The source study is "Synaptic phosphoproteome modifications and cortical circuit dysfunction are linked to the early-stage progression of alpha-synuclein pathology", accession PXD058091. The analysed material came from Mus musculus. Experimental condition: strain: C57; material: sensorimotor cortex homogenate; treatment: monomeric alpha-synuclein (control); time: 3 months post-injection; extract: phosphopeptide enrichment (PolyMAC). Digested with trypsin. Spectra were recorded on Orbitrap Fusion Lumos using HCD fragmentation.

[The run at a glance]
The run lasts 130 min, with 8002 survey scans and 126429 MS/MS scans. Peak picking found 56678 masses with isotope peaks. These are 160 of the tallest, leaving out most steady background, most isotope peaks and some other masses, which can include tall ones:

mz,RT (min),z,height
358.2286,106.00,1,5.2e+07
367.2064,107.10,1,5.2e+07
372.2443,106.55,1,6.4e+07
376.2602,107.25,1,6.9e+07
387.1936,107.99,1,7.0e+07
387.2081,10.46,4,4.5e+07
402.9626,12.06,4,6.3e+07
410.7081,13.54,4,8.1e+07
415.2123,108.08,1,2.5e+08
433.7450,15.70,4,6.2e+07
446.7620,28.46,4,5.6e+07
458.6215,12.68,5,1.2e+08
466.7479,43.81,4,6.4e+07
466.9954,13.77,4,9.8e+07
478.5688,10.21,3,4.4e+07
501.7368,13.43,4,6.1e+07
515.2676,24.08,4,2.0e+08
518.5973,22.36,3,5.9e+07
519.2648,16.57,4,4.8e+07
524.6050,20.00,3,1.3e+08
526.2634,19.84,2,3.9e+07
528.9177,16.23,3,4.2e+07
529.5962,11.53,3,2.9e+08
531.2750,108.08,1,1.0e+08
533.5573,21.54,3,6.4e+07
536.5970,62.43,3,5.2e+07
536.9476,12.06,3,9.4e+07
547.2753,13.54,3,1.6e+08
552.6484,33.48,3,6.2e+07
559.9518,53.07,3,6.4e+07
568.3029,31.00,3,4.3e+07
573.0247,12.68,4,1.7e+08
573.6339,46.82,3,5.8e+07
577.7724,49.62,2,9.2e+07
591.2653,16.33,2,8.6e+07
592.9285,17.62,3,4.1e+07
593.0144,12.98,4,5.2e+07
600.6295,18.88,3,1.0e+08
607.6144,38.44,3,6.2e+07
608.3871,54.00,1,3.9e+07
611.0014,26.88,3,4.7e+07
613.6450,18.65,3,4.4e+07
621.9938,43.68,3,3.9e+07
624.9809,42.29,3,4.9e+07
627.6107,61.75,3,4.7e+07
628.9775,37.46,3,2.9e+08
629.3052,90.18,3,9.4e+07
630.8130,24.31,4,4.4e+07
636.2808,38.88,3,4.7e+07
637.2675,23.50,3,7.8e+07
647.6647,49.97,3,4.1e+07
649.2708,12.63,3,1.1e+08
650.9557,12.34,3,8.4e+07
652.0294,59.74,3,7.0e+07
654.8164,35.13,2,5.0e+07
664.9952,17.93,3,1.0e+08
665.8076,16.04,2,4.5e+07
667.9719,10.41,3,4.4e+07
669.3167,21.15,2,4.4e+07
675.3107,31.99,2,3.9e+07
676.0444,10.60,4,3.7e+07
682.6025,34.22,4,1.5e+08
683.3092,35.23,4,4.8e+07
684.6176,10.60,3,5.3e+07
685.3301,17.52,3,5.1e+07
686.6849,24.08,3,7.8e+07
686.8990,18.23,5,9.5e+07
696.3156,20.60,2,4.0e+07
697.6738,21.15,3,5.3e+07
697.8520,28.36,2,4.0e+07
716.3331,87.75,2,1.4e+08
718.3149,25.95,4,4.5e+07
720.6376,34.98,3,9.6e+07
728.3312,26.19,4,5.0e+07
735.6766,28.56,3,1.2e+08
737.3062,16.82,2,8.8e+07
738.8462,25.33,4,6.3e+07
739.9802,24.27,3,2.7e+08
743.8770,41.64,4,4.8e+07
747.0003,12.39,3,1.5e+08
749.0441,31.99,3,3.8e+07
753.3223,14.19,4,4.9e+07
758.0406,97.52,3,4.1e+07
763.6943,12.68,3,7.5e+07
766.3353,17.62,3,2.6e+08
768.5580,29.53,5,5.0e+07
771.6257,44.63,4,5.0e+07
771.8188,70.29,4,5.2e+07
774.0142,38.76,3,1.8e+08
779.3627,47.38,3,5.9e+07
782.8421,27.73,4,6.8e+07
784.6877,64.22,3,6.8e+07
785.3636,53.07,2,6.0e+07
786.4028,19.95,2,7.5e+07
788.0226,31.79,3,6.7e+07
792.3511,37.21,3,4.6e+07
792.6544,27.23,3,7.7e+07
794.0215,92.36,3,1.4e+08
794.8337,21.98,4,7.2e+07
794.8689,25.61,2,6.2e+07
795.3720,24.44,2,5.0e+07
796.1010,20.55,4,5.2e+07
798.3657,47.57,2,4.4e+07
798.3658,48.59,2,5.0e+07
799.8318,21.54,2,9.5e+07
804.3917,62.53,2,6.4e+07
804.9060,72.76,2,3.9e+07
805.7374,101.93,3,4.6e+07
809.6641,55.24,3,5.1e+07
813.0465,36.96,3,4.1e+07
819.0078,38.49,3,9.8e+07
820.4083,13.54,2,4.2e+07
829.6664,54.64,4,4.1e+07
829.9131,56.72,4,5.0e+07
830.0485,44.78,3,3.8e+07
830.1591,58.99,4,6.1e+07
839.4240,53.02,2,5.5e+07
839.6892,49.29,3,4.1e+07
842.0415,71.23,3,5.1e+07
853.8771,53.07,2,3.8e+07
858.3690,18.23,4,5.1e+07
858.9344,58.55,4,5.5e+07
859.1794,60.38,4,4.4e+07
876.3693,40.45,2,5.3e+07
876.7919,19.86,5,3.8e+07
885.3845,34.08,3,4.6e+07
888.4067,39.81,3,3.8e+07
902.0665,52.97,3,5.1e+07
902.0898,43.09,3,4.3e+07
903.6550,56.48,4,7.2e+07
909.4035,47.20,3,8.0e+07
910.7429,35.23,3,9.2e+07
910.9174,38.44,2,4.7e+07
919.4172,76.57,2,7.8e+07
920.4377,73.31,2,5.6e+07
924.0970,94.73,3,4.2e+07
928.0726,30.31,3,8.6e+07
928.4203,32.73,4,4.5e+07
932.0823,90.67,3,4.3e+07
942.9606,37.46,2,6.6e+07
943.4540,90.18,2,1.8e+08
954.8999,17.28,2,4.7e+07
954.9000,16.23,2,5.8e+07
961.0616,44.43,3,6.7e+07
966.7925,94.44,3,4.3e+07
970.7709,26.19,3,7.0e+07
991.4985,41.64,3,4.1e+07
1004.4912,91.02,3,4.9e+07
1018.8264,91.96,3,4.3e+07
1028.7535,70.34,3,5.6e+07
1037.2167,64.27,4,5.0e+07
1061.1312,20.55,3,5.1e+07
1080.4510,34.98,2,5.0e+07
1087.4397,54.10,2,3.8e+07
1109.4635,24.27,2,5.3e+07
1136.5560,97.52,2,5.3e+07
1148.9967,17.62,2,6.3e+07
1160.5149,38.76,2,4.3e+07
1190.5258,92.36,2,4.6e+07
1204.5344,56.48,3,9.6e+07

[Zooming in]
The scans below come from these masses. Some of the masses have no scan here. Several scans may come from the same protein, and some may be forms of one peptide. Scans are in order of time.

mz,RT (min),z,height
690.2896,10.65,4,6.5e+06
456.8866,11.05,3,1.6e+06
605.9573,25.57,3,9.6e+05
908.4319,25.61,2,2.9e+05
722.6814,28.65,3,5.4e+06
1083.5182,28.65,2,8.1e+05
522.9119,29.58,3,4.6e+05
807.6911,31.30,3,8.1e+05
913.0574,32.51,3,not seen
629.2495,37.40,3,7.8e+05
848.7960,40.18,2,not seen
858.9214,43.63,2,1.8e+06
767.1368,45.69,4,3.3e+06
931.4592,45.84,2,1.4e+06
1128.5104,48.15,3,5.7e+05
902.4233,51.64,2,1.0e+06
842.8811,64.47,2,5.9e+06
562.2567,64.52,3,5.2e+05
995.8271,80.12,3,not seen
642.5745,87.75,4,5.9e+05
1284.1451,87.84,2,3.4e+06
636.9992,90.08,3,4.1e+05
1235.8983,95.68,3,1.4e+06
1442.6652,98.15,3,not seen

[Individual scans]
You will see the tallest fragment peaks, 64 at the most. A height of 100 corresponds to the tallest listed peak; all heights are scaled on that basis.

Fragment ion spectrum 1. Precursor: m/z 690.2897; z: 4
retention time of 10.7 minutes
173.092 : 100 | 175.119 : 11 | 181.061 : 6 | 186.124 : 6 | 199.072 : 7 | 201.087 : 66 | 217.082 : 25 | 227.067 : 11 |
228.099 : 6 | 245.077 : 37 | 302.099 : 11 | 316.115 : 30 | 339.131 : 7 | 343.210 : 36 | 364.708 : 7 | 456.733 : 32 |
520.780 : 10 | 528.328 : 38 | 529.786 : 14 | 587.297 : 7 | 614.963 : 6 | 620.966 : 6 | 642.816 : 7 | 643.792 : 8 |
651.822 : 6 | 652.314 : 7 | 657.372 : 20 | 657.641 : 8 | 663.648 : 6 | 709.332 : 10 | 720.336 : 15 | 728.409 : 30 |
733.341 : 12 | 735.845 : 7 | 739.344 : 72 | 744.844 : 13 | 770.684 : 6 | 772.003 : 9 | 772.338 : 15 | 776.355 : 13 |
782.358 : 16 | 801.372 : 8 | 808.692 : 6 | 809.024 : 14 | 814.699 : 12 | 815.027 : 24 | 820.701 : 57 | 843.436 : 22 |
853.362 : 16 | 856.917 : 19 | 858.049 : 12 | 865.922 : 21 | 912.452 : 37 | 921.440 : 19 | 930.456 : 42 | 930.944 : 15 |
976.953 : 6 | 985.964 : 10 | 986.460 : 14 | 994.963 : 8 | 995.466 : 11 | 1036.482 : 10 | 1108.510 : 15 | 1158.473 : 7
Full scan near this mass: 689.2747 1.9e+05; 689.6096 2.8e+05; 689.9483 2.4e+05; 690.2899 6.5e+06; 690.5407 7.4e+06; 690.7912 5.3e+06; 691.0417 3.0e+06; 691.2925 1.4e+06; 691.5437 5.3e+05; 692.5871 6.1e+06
Fragment matches:
mz,ion
173.092,a2
201.087,b2
528.328,y5
245.077,internal ED
912.452,y9-H3PO4
343.210,y3
456.733,y9-H3PO4^2+
316.115,b3
728.409,y7
217.082,internal ED-CO
843.436,y8
657.372,y6
856.917,y17-H3PO4^2+
921.440,y18-H3PO4^2+
853.362,y24^3+
1108.510,y22-H3PO4^2+
772.338,y22^3+ isotope
986.460,y19-H3PO4^2+ isotope
302.099,internal DEG
175.119,y1
227.067,internal ED-H2O
1036.482,y20-H3PO4^2+
985.964,y19-H3PO4^2+
520.780,y10-H3PO4^2+
772.003,y22^3+
364.708,y7^2+
642.816,y12-H3PO4^2+
735.845,y14-H3PO4^2+
186.124,internal GK
First choice: AEDEGSTEEGGKADEDKS[Phospho]DAEGKPAR (prob. 50%); or AEDEGST[Phospho]EEGGKADEDKSDAEGKPAR (prob. 35%); or AEDEGS[Phospho]TEEGGKADEDKSDAEGKPAR (prob. 15%)
Protein: Transcription elongation factor A protein-like 5 (Tceal5, Q8CCT4)

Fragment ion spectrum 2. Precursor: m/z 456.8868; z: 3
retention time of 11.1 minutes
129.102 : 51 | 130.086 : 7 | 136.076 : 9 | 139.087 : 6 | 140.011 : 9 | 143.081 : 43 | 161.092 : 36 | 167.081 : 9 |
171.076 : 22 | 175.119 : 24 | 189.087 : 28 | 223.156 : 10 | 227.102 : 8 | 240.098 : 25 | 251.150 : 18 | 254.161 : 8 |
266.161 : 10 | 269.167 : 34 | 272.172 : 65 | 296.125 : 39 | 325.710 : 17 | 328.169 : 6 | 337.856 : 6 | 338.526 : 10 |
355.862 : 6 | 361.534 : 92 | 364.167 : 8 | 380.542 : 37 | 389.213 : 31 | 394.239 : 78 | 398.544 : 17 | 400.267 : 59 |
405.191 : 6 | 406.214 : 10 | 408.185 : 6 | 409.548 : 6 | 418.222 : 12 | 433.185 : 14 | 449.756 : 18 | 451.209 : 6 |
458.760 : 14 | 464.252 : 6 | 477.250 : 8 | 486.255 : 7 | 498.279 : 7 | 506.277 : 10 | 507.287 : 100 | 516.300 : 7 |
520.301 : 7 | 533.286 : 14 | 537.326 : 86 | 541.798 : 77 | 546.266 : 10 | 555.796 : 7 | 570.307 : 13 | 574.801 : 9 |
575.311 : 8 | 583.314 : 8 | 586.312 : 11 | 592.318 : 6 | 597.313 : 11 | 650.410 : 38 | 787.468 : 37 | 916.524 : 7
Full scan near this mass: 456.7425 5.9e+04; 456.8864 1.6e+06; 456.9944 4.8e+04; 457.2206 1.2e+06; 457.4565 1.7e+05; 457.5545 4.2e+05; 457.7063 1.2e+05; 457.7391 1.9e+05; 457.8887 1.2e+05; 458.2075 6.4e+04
Fragment matches:
mz,ion
507.287,y8^2+
537.326,y4
394.239,y6^2+
541.798,y9-H3PO4^2+
272.172,y2
400.267,y3
650.410,y5
787.468,y6
161.092,a2
269.167,y4^2+
189.087,b2
175.119,y1
171.076,b2-H2O
449.756,y7-H2O^2+
251.150,internal HL
325.710,y5^2+
458.760,y7^2+
338.526,y8^3+
266.161,internal HK
223.156,internal HL-CO
477.250,internal PEHL
254.161,y2-H2O
227.102,internal PE
498.279,y8-H2O^2+
520.301,y4-NH3
451.209,precursor-NH3^3+
592.318,y10-H3PO4^2+
First choice: STS[Phospho]PEHLHKPR (prob. 99%)
Protein: Coiled-coil domain-containing protein 85A (Ccdc85a, Q5SP85)

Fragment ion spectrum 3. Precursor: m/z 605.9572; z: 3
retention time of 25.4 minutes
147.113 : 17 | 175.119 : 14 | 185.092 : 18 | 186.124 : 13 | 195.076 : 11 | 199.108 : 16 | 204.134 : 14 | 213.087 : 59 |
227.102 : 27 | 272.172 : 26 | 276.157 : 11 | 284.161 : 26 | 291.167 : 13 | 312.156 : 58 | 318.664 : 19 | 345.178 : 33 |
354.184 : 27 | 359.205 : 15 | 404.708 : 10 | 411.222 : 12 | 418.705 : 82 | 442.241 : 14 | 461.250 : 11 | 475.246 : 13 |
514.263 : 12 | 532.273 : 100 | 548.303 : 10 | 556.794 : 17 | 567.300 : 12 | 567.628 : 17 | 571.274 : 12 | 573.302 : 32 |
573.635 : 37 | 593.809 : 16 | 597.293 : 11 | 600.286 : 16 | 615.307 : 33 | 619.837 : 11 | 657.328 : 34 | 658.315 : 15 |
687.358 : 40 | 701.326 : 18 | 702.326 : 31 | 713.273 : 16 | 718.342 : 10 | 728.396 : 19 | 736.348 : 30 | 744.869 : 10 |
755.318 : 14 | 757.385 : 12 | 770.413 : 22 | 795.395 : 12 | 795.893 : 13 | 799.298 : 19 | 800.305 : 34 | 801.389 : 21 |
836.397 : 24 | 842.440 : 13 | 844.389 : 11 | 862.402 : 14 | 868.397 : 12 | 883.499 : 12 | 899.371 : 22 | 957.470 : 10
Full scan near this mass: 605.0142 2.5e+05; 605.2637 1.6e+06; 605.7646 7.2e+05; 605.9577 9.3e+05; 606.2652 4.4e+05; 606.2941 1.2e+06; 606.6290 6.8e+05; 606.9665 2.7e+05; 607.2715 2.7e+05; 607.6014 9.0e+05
Fragment matches:
mz,ion
532.273,y6
687.358,y14-H3PO4^2+
573.635,precursor-H3PO4^3+ isotope
345.178,b3
615.307,y7-H3PO4
573.302,precursor-H3PO4^3+
736.348,y14^2+
728.396,y8-H3PO4
147.113,y1
600.286,precursor-NH3^3+
593.809,b11-H3PO4^2+
862.402,b8
204.134,y2
291.167,y3
795.893,y16-H3PO4^2+ isotope
186.124,y2-H2O
571.274,b5
514.263,y6-H2O
795.395,y16-H3PO4^2+
844.389,y16^2+
744.869,y15-H3PO4^2+
718.342,b6
First choice: KTDPEFSGKLT[Phospho]PGSSGK (prob. 99%)
Protein: G protein-regulated inducer of neurite outgrowth 1 (Gprin1, Q3UNH4)

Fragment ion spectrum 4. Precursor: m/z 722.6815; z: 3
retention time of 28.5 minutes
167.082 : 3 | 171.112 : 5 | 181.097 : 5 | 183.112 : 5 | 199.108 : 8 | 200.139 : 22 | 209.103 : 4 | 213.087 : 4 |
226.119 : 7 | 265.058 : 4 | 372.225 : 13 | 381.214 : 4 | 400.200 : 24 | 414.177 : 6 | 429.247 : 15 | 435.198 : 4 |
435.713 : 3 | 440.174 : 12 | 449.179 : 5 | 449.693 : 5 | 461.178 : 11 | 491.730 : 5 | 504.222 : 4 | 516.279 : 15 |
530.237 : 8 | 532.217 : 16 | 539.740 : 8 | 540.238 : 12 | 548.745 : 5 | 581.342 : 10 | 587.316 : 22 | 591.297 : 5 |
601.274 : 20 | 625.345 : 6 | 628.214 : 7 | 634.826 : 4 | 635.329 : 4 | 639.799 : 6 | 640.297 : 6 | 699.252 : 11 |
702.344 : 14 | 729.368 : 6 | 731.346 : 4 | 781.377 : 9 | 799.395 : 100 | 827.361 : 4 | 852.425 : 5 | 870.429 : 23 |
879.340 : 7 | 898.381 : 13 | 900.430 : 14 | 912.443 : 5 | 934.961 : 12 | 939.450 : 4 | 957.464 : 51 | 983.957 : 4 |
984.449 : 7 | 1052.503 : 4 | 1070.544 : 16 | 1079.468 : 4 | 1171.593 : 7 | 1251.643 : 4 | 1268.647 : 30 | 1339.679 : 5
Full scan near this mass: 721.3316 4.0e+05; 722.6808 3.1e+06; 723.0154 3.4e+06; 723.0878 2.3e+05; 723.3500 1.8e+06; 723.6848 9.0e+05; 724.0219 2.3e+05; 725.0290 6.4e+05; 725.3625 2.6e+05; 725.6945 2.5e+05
Fragment matches:
mz,ion
799.395,y8
957.464,y10
1268.647,y13
400.200,y8^2+
870.429,y9
200.139,b2
587.316,y6
1070.544,y11
429.247,y4
516.279,y5
702.344,y7
372.225,y3
898.381,b8
540.238,b10-NH3^2+
934.961,y19-H3PO4^2+
699.252,internal PS[Phospho]PEHA
781.377,y8-H2O
539.740,b10-H2O^2+
199.108,internal PT
226.119,internal PQ
1171.593,y12
628.214,internal PS[Phospho]PEH
640.297,b12-NH3^2+
729.368,b7-H3PO4
639.799,b12-H2O^2+
414.177,b7^2+
1339.679,y14
548.745,b10^2+
852.425,y9-H2O
449.693,b8^2+
171.112,internal PT-CO
181.097,internal PT-H2O
183.112,b2-NH3
983.957,y19^2+
1079.468,b10-NH3
635.329,b13-H3PO4^2+
435.198,internal PEHA
634.826,y13^2+
209.103,internal HA
213.087,internal PD
939.450,y10-H2O
265.058,internal PS[Phospho]
435.713,y9^2+
First choice: AKPS[Phospho]PEHAPTISAPDASGPQK (prob. 99%)
Protein: Peroxisomal biogenesis factor 19 (Pex19, Q8VCI5)

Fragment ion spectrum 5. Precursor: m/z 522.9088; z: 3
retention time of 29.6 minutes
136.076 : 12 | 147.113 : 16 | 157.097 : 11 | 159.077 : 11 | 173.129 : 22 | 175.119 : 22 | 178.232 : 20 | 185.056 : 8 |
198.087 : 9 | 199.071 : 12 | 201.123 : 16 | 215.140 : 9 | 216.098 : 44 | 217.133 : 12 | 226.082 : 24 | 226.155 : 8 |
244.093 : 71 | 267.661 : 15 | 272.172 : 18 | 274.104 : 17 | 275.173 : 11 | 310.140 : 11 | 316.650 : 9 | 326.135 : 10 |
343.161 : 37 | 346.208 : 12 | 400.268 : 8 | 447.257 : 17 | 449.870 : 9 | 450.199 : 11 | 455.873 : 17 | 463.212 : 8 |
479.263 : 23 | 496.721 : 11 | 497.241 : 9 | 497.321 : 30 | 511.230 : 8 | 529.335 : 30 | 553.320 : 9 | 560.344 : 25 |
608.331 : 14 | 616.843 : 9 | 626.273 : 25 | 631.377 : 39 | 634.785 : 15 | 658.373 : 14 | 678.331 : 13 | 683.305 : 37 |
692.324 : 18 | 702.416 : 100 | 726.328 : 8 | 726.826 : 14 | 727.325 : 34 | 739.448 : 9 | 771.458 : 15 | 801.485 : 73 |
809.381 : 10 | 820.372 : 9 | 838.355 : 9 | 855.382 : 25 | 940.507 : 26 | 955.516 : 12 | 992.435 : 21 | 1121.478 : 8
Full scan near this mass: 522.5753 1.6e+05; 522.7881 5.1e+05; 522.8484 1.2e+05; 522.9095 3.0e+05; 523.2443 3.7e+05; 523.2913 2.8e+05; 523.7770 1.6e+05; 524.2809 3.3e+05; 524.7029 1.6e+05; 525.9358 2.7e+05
Fragment matches:
mz,ion
727.325,y12^2+
497.321,y4
626.273,y10^2+
173.129,a2
175.119,y1
272.172,y2
201.123,b2
678.331,y12-H3PO4^2+
955.516,y8
739.448,y6
400.268,y3
First choice: ISDS[Phospho]ESEELPKPR (prob. 85%); or ISDSES[Phospho]EELPKPR (prob. 10%); or IS[Phospho]DSESEELPKPR (prob. 5%)
Protein: Protein IWS1 homolog (Iws1, Q8C1D8)
Probable second peptide in the scan: NEVAALTAAGK (2+, m/z 522.79): y1 147.113, b2 244.093, y3 275.173, b3 343.161, y4 346.208, y5 447.257, y6 560.344, y7 631.377, y8 702.416, y9 801.485

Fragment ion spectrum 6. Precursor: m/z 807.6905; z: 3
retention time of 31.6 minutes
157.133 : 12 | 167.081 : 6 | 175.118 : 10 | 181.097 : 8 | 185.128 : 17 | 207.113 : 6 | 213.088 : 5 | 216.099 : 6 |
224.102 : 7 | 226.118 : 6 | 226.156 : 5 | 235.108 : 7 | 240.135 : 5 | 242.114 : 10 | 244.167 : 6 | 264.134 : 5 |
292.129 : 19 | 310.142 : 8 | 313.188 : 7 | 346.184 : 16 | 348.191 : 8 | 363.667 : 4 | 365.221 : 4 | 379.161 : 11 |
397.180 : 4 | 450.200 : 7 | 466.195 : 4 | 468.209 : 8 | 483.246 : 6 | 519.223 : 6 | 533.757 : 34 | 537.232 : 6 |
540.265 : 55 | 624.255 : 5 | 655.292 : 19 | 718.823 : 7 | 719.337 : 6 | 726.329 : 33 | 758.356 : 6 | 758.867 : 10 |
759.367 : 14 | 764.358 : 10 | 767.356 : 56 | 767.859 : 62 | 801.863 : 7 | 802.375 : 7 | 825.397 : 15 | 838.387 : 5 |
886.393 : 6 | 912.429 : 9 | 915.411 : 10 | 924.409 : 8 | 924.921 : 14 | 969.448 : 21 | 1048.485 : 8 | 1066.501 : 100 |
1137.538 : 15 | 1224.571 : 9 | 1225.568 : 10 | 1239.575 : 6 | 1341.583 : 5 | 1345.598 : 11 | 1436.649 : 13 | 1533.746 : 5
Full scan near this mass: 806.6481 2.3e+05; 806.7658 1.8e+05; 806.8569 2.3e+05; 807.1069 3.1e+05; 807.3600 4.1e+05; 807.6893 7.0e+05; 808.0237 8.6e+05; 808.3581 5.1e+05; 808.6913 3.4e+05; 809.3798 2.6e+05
Fragment matches: no assignments
First choice: no peptide assigned

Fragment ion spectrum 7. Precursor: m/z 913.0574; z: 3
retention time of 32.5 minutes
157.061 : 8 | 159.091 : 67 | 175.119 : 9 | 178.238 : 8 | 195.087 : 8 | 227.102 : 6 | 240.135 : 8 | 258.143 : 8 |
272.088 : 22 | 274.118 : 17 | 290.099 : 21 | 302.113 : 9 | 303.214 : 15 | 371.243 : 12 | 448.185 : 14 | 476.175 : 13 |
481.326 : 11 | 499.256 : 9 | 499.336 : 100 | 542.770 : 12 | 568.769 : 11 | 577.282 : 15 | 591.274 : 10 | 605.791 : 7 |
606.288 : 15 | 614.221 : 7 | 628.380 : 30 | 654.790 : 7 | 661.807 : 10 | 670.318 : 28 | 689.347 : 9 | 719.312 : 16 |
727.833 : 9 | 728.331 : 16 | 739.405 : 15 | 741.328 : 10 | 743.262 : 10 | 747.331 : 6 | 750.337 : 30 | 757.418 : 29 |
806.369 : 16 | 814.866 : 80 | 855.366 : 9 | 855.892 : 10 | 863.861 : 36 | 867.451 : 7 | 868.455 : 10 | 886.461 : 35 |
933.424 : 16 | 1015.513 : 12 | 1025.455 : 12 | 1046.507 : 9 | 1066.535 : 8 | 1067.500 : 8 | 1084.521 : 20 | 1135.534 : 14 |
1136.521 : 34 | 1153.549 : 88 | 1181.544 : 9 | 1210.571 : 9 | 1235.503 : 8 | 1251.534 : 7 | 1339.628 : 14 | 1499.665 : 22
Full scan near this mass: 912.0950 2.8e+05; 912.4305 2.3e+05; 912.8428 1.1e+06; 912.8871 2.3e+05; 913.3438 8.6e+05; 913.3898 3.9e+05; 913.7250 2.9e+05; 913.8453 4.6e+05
Fragment matches:
mz,ion
499.336,y4
159.091,imm(W)
863.861,y14-H2O^2+
886.461,y7
628.380,y5
757.418,y6
272.088,internal SSD-H2O
290.099,internal SSD
1084.521,y9-H3PO4
719.312,y11-H2O^2+
303.214,y2
739.405,y6-H2O
476.175,internal SSDW
1015.513,y8
542.770,y9-H3PO4^2+
481.326,y4-H2O
868.455,y7-H2O
499.256,y8-H2O^2+
1251.534,y10-H2O
First choice: NSWGGFSEKSSDWSS[Phospho]EEEEPVRK (prob. 70%); or NS[Phospho]WGGFSEKSSDWSSEEEEPVRK (prob. 10%); or none of these (prob. 20%)
Protein: Atlastin-1 (Atl1, Q8BH66)

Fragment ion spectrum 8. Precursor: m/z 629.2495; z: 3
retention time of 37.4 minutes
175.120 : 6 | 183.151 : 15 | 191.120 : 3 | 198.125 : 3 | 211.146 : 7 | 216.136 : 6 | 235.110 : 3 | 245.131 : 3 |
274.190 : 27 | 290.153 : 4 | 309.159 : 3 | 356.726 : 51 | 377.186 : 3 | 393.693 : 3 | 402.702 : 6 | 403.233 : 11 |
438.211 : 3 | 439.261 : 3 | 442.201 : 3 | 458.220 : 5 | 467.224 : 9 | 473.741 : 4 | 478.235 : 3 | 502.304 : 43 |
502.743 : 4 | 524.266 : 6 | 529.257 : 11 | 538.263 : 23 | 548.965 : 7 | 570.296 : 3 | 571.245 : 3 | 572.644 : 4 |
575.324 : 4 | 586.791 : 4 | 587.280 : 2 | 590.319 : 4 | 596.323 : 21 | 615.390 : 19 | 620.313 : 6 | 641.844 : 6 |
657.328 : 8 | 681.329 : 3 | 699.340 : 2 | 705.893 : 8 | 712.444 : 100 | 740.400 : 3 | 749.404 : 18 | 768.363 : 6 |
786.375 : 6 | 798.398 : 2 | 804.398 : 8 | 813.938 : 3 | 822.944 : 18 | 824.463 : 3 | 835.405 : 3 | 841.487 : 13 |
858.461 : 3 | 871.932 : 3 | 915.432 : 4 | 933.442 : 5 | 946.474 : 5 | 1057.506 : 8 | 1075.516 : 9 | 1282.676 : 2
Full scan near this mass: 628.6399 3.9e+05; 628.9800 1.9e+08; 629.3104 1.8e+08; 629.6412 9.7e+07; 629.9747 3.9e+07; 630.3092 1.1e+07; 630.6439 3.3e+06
Fragment matches:
mz,ion
403.233,y3
175.120,y1
768.363,b8
245.131,b5-H2O^2+
681.329,b7
235.110,b2
First choice: FSKSGSSSAY[Phospho]T[Phospho]GYVER (prob. 70%); or FSKSGSSSAYT[Phospho]GY[Phospho]VER (prob. 5%); or FSKSGSSSAY[Phospho]TGY[Phospho]VER (prob. 5%); or none of these (prob. 20%)
Protein: Microsomal triglyceride transfer protein large subunit (Mttp, O08601), if the peptide is right

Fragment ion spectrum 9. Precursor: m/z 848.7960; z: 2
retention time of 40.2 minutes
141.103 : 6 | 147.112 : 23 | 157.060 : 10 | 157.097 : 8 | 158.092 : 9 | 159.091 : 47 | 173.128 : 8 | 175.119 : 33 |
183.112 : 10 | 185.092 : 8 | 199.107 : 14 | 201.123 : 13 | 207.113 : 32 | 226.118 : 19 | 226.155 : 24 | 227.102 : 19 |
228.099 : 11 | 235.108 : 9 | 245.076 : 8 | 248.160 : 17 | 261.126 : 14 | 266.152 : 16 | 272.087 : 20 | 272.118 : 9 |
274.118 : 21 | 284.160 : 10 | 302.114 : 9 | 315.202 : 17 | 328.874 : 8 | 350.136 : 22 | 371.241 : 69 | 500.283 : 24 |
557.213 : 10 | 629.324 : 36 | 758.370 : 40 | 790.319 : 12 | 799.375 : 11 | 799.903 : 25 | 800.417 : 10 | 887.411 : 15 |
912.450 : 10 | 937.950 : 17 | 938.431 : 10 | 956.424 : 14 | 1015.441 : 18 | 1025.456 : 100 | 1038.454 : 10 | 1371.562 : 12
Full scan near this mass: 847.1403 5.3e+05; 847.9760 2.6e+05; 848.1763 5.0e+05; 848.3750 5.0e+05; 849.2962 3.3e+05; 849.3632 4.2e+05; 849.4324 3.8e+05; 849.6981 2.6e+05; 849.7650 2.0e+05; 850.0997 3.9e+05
Fragment matches:
mz,ion
371.241,y3
159.091,imm(W)
758.370,y6
629.324,y5
175.119,y1
500.283,y4
272.087,b3-H3PO4
887.411,y7
956.424,y8-H3PO4
157.060,b2-H3PO4
158.092,y1-NH3
First choice: SS[Phospho]DWSS[Phospho]EEEEPVR (prob. 35%); or SSDWS[Phospho]S[Phospho]EEEEPVR (prob. 25%); or S[Phospho]SDWSS[Phospho]EEEEPVR (prob. 25%); or SS[Phospho]DWS[Phospho]SEEEEPVR (prob. 5%)
Protein: Atlastin-1 (Atl1, Q8BH66)

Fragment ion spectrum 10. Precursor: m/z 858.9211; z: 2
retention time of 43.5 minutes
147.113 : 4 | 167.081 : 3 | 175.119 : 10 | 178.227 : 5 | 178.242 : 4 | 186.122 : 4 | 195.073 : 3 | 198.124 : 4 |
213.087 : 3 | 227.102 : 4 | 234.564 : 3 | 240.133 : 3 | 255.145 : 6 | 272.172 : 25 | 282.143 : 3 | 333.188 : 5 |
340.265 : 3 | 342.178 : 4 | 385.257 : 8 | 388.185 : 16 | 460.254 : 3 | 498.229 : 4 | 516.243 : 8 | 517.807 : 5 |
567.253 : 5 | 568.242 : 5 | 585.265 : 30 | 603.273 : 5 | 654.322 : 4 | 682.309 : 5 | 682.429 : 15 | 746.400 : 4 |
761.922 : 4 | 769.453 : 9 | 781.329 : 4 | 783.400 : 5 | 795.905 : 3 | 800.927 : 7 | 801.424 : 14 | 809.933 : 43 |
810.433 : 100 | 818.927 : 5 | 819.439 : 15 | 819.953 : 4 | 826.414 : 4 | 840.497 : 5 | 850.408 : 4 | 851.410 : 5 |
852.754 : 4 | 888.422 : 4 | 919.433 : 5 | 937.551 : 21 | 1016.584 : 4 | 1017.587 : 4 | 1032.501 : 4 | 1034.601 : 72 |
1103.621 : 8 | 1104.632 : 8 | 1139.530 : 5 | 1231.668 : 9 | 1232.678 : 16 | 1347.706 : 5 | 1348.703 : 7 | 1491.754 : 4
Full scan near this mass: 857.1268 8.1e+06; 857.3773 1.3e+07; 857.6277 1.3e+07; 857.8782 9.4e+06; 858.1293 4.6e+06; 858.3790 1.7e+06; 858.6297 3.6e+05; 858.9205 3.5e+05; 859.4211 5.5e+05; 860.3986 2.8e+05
Fragment matches:
mz,ion
1034.601,y10
809.933,precursor-H3PO4^2+
585.265,b7-H3PO4
272.172,y2
937.551,y9
388.185,b4
682.429,y6
175.119,y1
769.453,y7
1104.632,y11-H3PO4 isotope
1103.621,y11-H3PO4
385.257,y3
516.243,b6
1348.703,b15-H3PO4 isotope
255.145,b3-H2O
517.807,y10^2+
1347.706,b15-H3PO4
840.497,y8
682.309,b8-H3PO4
498.229,b6-H2O
1017.587,y10-NH3
1016.584,y10-H2O
850.408,precursor-NH3^2+
186.122,b2
First choice: KGSDGAS[Phospho]PPASPSIIPR (prob. 99%)
Protein: Mitogen-activated protein kinase kinase kinase 10 (Map3k10, Q66L42)

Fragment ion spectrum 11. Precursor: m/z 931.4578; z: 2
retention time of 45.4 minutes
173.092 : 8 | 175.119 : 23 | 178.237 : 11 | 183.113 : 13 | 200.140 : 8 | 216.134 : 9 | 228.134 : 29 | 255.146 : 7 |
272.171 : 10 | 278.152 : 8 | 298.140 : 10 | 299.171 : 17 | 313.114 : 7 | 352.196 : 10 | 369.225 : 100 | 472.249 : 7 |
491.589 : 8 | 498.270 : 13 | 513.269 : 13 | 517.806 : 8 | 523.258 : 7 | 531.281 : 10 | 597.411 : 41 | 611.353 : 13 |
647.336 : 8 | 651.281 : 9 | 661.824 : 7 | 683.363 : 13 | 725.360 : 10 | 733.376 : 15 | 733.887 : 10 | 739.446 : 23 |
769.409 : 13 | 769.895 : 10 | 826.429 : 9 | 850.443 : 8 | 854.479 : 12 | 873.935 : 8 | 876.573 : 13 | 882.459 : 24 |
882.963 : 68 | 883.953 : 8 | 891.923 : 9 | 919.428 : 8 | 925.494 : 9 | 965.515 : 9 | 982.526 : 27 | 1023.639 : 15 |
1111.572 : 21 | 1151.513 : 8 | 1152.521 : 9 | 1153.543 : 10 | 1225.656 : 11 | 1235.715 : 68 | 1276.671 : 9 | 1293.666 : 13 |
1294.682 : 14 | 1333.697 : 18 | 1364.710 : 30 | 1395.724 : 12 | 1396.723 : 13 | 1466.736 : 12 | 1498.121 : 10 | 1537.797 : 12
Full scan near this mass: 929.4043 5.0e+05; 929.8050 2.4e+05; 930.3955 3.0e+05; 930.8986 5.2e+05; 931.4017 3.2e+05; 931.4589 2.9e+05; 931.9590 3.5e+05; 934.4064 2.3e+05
Fragment matches:
mz,ion
369.225,y3
1364.710,y12-H3PO4
228.134,b2
982.526,y8
882.459,precursor-H3PO4^2+
175.119,y1
739.446,y6
1111.572,y9
299.171,b3
733.376,y13-H3PO4^2+
498.270,y4
1293.666,y11-H3PO4
611.353,y5
1396.723,b13-H3PO4 isotope
1395.724,b13-H3PO4
854.479,y7
352.196,y3-NH3
272.171,y2
965.515,y8-NH3
173.092,internal AT
200.140,a2
647.336,y11-H3PO4^2+
255.146,y2-NH3
First choice: LNATAS[Phospho]LEQDKIEPPR (prob. 98%)
Protein: Wolframin (Wfs1, P56695)

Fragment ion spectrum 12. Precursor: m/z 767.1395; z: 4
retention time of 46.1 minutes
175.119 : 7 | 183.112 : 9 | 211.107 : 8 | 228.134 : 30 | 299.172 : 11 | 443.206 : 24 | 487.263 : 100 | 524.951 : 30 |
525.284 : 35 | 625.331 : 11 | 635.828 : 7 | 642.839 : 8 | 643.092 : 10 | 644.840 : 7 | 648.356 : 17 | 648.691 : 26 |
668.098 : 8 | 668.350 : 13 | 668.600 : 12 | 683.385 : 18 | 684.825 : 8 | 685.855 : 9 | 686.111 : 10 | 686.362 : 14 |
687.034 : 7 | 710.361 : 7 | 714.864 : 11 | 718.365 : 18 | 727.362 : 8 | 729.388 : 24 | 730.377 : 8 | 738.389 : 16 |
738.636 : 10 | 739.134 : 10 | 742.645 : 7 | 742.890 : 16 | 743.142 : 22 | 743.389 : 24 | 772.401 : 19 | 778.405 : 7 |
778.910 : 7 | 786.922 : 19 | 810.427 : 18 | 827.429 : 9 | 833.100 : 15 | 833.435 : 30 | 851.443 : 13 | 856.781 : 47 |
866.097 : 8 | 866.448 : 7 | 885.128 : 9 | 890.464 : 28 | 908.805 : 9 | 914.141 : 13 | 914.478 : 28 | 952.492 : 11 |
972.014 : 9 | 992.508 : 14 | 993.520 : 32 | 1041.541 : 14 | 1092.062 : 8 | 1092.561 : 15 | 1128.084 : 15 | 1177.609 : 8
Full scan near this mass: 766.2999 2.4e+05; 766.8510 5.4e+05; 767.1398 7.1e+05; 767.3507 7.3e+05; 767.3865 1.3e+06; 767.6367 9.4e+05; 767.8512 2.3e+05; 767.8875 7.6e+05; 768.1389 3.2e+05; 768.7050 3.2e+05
Against scan 11, this peptide measures about 1203.63 Da heavier. Shared peaks include that scan's b2, b3 and y1.
Fragment matches:
mz,ion
487.263,y5
525.284,y15^3+ isotope
524.951,y15^3+
228.134,b2
648.691,y18^3+ isotope
729.388,y20^3+
743.389,precursor-H3PO4^4+ 3rd isotope
743.142,precursor-H3PO4^4+ 2nd isotope
772.401,y21^3+
786.922,y15^2+
648.356,y18^3+
738.389,y14^2+
742.890,precursor-H3PO4^4+ isotope
851.443,y16^2+
299.172,b3
211.107,b2-NH3
175.119,y1
778.910,y15-NH3^2+ isotope
778.405,y15-NH3^2+
742.645,precursor-H3PO4^4+
First choice: LNATAS[Phospho]LEQDKIEPPRAPRPQADPSAGR (prob. 55%); or LNAT[Phospho]ASLEQDKIEPPRAPRPQADPSAGR (prob. 35%)
Protein: Wolframin (Wfs1, P56695)

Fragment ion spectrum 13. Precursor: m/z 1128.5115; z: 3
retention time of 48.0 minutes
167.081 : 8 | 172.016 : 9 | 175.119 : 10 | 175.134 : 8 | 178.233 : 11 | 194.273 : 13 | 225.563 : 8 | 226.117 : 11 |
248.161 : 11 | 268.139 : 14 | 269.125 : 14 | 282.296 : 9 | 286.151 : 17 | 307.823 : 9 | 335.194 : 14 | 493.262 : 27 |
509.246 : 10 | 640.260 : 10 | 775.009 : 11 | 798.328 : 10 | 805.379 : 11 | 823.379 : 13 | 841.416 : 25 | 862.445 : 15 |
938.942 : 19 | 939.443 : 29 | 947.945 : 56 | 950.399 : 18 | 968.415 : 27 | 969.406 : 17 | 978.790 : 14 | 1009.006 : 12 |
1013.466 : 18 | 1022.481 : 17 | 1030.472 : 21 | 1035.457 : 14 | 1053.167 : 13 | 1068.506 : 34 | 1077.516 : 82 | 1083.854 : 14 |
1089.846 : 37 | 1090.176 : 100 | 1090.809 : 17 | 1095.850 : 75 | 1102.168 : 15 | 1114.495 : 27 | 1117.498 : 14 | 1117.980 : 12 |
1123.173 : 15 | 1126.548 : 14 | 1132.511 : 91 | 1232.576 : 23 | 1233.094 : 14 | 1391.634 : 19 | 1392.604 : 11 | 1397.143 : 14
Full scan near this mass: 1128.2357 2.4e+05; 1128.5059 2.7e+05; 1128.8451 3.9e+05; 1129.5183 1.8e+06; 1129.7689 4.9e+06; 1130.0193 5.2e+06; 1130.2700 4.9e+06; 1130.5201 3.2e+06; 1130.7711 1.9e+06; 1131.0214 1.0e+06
Fragment matches:
mz,ion
1132.511,y11
1077.516,b20-H3PO4^2+
1095.850,precursor-H3PO4^3+
947.945,b18-H3PO4^2+
1114.495,y11-H2O
968.415,b10-H3PO4
493.262,y5
1013.466,b19-H3PO4^2+
286.151,b2
335.194,y3
269.125,b2-NH3
1035.457,y10
268.139,b2-H2O
1117.498,b20-H2O^2+
1397.143,b26-H3PO4^2+
823.379,y8
248.161,y2
640.260,internal PPDNTD
509.246,b5-H3PO4
First choice: ERPGS[Phospho]TGEGDLVSLRENDMKPPDNTDSASTK (prob. 55%); or ERPGST[Phospho]GEGDLVSLRENDMKPPDNTDSASTK (prob. 25%); or ERPGSTGEGDLVS[Phospho]LRENDMKPPDNTDSASTK (prob. 5%)
Protein: G protein-regulated inducer of neurite outgrowth 1 (Gprin1, Q3UNH4)

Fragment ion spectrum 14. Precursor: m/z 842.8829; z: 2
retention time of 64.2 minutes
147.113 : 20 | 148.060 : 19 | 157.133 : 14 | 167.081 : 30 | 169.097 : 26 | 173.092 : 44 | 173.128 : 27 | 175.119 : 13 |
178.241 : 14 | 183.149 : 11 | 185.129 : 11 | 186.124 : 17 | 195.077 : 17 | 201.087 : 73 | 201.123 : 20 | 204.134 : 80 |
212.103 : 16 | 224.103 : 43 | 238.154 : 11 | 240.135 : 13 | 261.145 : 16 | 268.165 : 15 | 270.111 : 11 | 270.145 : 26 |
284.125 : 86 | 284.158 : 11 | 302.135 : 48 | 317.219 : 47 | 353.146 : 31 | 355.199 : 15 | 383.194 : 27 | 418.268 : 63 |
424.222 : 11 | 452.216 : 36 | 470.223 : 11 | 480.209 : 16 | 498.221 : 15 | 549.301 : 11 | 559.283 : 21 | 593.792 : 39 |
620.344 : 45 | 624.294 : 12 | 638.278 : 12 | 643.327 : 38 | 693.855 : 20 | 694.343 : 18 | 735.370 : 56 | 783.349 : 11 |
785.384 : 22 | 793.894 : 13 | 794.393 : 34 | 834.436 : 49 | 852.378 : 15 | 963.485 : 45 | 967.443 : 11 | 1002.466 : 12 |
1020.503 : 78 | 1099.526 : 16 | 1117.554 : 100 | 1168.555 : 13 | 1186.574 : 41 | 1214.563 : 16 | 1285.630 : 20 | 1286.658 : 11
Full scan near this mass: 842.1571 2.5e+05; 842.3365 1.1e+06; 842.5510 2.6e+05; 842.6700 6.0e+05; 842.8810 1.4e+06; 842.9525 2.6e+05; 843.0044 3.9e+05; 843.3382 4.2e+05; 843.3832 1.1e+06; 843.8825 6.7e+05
Fragment matches:
mz,ion
1117.554,y11
284.125,b3-H2O
204.134,y2
1020.503,y10
201.087,b2
418.268,y4
735.370,y7
834.436,y8
302.135,b3
317.219,y3
620.344,y6
963.485,y9
173.092,a2
1186.574,y12-H3PO4
593.792,y12-H3PO4^2+
643.327,y13-H3PO4^2+
173.128,internal TV-CO
383.194,b4-H2O
559.283,y11^2+
693.855,y14-H3PO4^2+
147.113,y1
201.123,internal TV
186.124,y2-H2O
498.221,internal PGEVD
793.894,precursor-H3PO4^2+
624.294,b7-H3PO4
470.223,b5-H3PO4
967.443,b10-H3PO4
549.301,y5
First choice: AETVS[Phospho]PGEVDAMTLGK (prob. 99%)
Protein: G protein-regulated inducer of neurite outgrowth 1 (Gprin1, Q3UNH4)

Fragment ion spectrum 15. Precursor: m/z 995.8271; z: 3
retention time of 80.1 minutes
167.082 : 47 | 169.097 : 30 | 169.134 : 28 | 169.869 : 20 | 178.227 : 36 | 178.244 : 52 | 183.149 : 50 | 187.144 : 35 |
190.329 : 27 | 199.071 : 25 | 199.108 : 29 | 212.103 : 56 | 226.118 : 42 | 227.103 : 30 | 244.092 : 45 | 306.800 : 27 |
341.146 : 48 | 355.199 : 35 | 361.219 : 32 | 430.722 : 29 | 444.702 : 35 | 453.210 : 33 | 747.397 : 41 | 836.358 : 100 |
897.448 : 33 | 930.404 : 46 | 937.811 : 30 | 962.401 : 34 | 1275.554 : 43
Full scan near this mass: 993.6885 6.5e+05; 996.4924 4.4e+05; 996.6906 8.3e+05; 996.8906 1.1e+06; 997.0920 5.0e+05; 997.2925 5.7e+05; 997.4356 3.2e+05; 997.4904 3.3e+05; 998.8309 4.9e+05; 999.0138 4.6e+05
Fragment matches: no assignments
First choice: none found

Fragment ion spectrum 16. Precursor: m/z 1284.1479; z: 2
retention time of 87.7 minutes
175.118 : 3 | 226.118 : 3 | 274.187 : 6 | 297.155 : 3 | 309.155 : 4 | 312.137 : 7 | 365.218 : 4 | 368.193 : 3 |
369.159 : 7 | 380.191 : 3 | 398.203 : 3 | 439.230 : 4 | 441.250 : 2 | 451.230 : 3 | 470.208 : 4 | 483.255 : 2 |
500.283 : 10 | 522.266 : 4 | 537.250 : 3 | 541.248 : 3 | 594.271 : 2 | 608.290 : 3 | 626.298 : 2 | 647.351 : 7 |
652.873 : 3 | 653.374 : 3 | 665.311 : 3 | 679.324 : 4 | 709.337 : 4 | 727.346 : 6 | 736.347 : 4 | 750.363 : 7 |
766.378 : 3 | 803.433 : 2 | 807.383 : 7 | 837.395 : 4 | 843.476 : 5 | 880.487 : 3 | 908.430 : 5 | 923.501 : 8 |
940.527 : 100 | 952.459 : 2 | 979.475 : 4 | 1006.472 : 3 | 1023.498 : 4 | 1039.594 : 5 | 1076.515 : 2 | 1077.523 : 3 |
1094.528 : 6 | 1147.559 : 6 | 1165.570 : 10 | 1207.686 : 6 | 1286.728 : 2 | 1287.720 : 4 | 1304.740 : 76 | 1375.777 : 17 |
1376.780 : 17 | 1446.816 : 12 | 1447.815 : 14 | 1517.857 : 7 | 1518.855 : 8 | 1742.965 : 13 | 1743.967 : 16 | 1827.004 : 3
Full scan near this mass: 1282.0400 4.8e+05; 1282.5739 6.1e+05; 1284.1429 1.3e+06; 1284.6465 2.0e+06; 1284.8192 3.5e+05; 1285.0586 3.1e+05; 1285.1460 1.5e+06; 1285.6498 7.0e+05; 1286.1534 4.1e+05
Fragment matches:
mz,ion
940.527,y8
1304.740,y12
1376.780,y13 isotope
1375.777,y13
1743.967,y17 isotope
1447.815,y14 isotope
1742.965,y17
1446.816,y14
1165.570,b13-H3PO4
500.283,y4
1518.855,y15 isotope
923.501,y8-NH3
1517.857,y15
647.351,y5
1207.686,y11
1094.528,b12-H3PO4
274.187,y2
727.346,b8-H3PO4
1039.594,y9
843.476,y7
365.218,internal PPAV
439.230,internal PQAAA
1287.720,y12-NH3
1023.498,b11-H3PO4
368.193,internal PQAA
175.118,y1
226.118,internal PQ
398.203,b5-H2O
653.374,y12^2+ isotope
297.155,internal PQA
652.873,y12^2+
1286.728,y12-H2O
952.459,b10-H3PO4
483.255,y4-NH3
441.250,internal PPVF
626.298,b7-H2O
First choice: SVATGPMT[Phospho]PQAAAPPAVPPVFPEVR (prob. 45%); or S[Phospho]VATGPMTPQAAAPPAVPPVFPEVR (prob. 35%); or SVAT[Phospho]GPMTPQAAAPPAVPPVFPEVR (prob. 20%)
Protein: G protein-regulated inducer of neurite outgrowth 1 (Gprin1, Q3UNH4)

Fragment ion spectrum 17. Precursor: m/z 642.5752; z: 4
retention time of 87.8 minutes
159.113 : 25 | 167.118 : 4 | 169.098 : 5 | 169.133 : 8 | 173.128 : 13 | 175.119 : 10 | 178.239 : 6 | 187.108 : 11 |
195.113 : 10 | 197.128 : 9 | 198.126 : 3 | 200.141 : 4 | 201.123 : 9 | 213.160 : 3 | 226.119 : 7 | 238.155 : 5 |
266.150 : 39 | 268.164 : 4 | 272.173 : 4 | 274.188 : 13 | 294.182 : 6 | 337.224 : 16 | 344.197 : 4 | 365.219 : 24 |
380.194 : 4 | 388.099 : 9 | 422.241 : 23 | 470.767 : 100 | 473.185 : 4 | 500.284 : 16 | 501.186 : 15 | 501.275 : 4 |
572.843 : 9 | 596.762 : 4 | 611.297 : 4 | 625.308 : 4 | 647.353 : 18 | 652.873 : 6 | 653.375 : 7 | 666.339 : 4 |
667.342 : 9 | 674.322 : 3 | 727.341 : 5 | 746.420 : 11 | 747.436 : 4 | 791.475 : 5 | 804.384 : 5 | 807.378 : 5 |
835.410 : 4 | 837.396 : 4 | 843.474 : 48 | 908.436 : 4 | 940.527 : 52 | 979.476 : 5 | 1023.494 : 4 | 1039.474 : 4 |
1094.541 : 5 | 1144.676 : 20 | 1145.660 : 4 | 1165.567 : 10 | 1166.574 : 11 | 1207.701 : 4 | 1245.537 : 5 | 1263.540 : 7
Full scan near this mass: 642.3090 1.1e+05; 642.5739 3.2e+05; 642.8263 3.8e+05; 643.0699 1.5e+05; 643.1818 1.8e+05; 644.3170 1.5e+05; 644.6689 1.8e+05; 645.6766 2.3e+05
Fragment matches:
mz,ion
470.767,y8^2+
940.527,y8
843.474,y7
266.150,internal APP
159.113,a2
365.219,internal PPAV
422.241,y7^2+
647.353,y5
500.284,y4
274.188,y2
746.420,y6
187.108,b2
1166.574,b13-H3PO4 isotope
1165.567,b13-H3PO4
175.119,y1
195.113,internal PP
667.342,internal PPVFPE
197.128,internal VP
169.133,internal VP-CO
653.375,y12^2+ isotope
1263.540,b13
226.119,internal PQ
652.873,y12^2+
294.182,internal VPP
727.341,b8-H3PO4
1094.541,b12-H3PO4
169.098,b2-H2O
1245.537,b13-H2O
1023.494,b11-H3PO4
167.118,internal PP-CO
268.164,internal PAV
344.197,internal PVF
198.126,internal PQ-CO
First choice: SVATGPMT[Phospho]PQAAAPPAVPPVFPEVR (prob. 50%); or SVAT[Phospho]GPMTPQAAAPPAVPPVFPEVR (prob. 25%); or S[Phospho]VATGPMTPQAAAPPAVPPVFPEVR (prob. 25%)
Protein: G protein-regulated inducer of neurite outgrowth 1 (Gprin1, Q3UNH4)

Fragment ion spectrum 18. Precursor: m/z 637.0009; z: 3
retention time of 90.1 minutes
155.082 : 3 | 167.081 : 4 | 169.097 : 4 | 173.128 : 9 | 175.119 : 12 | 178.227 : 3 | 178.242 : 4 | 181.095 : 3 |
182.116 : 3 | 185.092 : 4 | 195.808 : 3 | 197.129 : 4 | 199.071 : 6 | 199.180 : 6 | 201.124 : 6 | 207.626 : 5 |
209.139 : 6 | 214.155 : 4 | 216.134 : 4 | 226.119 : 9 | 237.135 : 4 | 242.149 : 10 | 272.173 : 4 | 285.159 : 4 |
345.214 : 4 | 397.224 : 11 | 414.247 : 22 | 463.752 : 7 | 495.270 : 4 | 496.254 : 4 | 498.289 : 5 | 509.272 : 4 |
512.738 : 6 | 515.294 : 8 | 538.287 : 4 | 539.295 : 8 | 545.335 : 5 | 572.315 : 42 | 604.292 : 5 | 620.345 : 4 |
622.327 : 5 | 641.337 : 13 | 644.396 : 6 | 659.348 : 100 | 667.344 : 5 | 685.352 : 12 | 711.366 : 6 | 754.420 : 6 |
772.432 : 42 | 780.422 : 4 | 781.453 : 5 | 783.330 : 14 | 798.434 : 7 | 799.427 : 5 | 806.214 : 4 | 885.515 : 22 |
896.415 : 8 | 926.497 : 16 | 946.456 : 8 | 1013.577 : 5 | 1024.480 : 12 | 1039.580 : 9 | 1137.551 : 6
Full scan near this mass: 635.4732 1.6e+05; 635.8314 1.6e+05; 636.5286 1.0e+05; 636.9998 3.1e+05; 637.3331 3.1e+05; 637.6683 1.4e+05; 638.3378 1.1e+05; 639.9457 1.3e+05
Fragment matches:
mz,ion
659.348,y7
772.432,y8
572.315,y6
885.515,y9
414.247,y4
926.497,b9-H3PO4
783.330,b7
641.337,y7-H2O
1024.480,b9
685.352,b7-H3PO4
175.119,y1
397.224,y4-NH3
242.149,internal LQ
173.128,internal SL-CO
1039.580,b10-H3PO4
896.415,b8
515.294,y5
463.752,b9-H3PO4^2+
798.434,b8-H3PO4
1137.551,b10
512.738,b9^2+
201.124,internal SL
754.420,y8-H2O
207.626,y4^2+
1013.577,y10
498.289,y10-H2O^2+
285.159,b3-H3PO4
216.134,b2
620.345,b12-H3PO4^2+
214.155,internal LQ-CO
169.097,internal PA
First choice: SKS[Phospho]EASLLQLLSGTPAAR (prob. 55%); or SKSEAS[Phospho]LLQLLSGTPAAR (prob. 35%); or S[Phospho]KSEASLLQLLSGTPAAR (prob. 5%)
Protein: Pleckstrin homology domain-containing family G member 5 (Plekhg5, Q66T02)

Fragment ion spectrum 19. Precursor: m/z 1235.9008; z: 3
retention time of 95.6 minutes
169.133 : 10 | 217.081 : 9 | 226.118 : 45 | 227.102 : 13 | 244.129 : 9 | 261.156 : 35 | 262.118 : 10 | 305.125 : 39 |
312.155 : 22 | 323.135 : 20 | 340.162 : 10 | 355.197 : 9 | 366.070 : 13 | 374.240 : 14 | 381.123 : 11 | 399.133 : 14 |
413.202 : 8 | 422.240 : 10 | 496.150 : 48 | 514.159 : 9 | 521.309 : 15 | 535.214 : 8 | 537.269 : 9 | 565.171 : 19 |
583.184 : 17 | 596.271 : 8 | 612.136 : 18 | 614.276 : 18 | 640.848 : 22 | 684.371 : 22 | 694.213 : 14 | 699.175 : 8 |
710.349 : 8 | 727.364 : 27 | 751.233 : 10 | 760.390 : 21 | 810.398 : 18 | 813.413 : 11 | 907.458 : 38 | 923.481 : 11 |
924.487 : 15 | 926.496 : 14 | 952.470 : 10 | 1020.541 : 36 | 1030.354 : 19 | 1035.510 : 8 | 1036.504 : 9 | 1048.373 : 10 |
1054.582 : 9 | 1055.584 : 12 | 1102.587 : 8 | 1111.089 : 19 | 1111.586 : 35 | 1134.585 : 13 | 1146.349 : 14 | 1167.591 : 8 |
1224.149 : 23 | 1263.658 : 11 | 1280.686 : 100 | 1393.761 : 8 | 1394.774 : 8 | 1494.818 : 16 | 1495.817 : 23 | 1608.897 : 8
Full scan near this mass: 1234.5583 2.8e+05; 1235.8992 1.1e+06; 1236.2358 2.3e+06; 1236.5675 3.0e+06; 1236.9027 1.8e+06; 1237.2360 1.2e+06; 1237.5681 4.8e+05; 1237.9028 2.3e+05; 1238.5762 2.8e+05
Fragment matches:
mz,ion
1280.686,y10
1111.586,y19^2+ isotope
261.156,y2
1495.817,y12 isotope
684.371,y5
312.155,internal PVD
640.848,y10^2+
760.390,internal PEKLEY
1111.089,y19^2+
614.276,internal PVDTSN
612.136,b5
1494.818,y12
521.309,y4
1146.349,b10
926.496,y7
399.133,b4-H3PO4
374.240,y3
366.070,b3
1055.584,y8 isotope
813.413,y6
1263.658,y10-NH3
340.162,internal NPQ
1048.373,b10-H3PO4
422.240,internal PQPV
1054.582,y8
355.197,internal PEK
537.269,internal PQPVD
244.129,y2-NH3
514.159,b5-H3PO4
699.175,b6
413.202,internal PVDT
1394.774,y11 isotope
1393.761,y11
First choice: [Gln->pyro-Glu]-QSS[Phospho]MDSEGNFNPQPVDTSNITIPEKLEYFINK (prob. 50%); or [Gln->pyro-Glu]-QS[Phospho]SMDSEGNFNPQPVDTSNITIPEKLEYFINK (prob. 50%)
Protein: Ryanodine receptor 2 (Ryr2, E9Q401)

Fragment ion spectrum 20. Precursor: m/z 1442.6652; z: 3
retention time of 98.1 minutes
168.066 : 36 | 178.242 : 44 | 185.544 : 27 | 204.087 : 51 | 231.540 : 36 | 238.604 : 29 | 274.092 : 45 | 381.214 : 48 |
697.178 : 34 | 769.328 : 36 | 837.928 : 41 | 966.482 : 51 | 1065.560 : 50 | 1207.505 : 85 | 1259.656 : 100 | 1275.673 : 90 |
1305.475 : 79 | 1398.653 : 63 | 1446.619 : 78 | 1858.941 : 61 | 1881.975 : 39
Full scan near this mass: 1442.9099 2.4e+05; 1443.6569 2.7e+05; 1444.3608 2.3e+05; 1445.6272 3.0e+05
Fragment matches:
mz,ion
1259.656,y24^2+
1275.673,y11
1207.505,b11-H3PO4
1305.475,b11
1446.619,b14-H3PO4
1858.941,y17
966.482,y8
1065.560,y9
381.214,y3
837.928,y15^2+
First choice: SLLRS[Phospho]DS[Phospho]DEAAPAAPS[Phospho]PPPSPLAPSPSTNPLVDVELESFK (prob. 20%); or S[Phospho]LLRSDS[Phospho]DEAAPAAPS[Phospho]PPPSPLAPSPSTNPLVDVELESFK (prob. 10%); or S[Phospho]LLRS[Phospho]DSDEAAPAAPS[Phospho]PPPSPLAPSPSTNPLVDVELESFK (prob. 10%); or none of these (prob. 60%)
Protein: Mitogen-activated protein kinase kinase kinase 10 (Map3k10, Q66L42), if the peptide is right

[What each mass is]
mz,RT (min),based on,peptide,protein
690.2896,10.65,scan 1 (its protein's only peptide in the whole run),AEDEGSTEEGGKADEDKS[Phospho]DAEGKPAR (site uncertain),Tceal5 (rests on one peptide)
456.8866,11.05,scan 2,STS[Phospho]PEHLHKPR,Ccdc85a
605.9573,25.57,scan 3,KTDPEFSGKLT[Phospho]PGSSGK,Gprin1
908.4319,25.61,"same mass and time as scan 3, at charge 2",KTDPEFSGKLT[Phospho]PGSSGK,Gprin1
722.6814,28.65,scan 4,AKPS[Phospho]PEHAPTISAPDASGPQK,Pex19
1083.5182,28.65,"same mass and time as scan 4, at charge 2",AKPS[Phospho]PEHAPTISAPDASGPQK,Pex19
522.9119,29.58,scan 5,ISDS[Phospho]ESEELPKPR (site uncertain),Iws1
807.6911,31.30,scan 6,unlabelled,-
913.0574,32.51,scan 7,NSWGGFSEKSSDWSS[Phospho]EEEEPVRK (site uncertain),Atl1
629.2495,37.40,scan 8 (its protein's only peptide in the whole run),FSKSGSSSAY[Phospho]T[Phospho]GYVER (uncertain),"Mttp, if the peptide is right (rests on one peptide)"
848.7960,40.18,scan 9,SS[Phospho]DWSS[Phospho]EEEEPVR (site uncertain),Atl1
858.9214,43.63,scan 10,KGSDGAS[Phospho]PPASPSIIPR,Map3k10
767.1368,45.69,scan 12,LNATAS[Phospho]LEQDKIEPPRAPRPQADPSAGR (site uncertain),Wfs1
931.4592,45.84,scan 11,LNATAS[Phospho]LEQDKIEPPR,Wfs1
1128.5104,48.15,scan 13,ERPGS[Phospho]TGEGDLVSLRENDMKPPDNTDSASTK (site uncertain),Gprin1
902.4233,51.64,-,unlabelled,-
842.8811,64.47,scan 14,AETVS[Phospho]PGEVDAMTLGK,Gprin1
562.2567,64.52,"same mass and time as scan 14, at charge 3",AETVS[Phospho]PGEVDAMTLGK,Gprin1
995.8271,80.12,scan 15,unlabelled,-
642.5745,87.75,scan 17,SVATGPMT[Phospho]PQAAAPPAVPPVFPEVR (site uncertain),Gprin1
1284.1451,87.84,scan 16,SVATGPMT[Phospho]PQAAAPPAVPPVFPEVR (site uncertain),Gprin1
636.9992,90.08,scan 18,SKS[Phospho]EASLLQLLSGTPAAR (site uncertain),Plekhg5
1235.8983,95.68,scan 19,[Gln->pyro-Glu]-QSS[Phospho]MDSEGNFNPQPVDTSNITIPEKLEYFINK (site uncertain),Ryr2
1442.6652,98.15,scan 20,SLLRS[Phospho]DS[Phospho]DEAAPAAPS[Phospho]PPPSPLAPSPSTNPLVDVELESFK (only a guess),"Map3k10, if the peptide is right"

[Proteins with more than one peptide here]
- Scans 3, 13, 14, 16 and 17: 4 peptides of G protein-regulated inducer of neurite outgrowth 1 (Gprin1, Q3UNH4). These scans cover residues 215-262, 491-506 and 788-812 of its 932 residues.
- Scans 7 and 9: 2 peptides of Atlastin-1 (Atl1, Q8BH66). These scans cover residues 9-31 of its 558 residues.
- Scans 11 and 12: 2 peptides of Wolframin (Wfs1, P56695). These scans cover residues 27-54 of its 890 residues.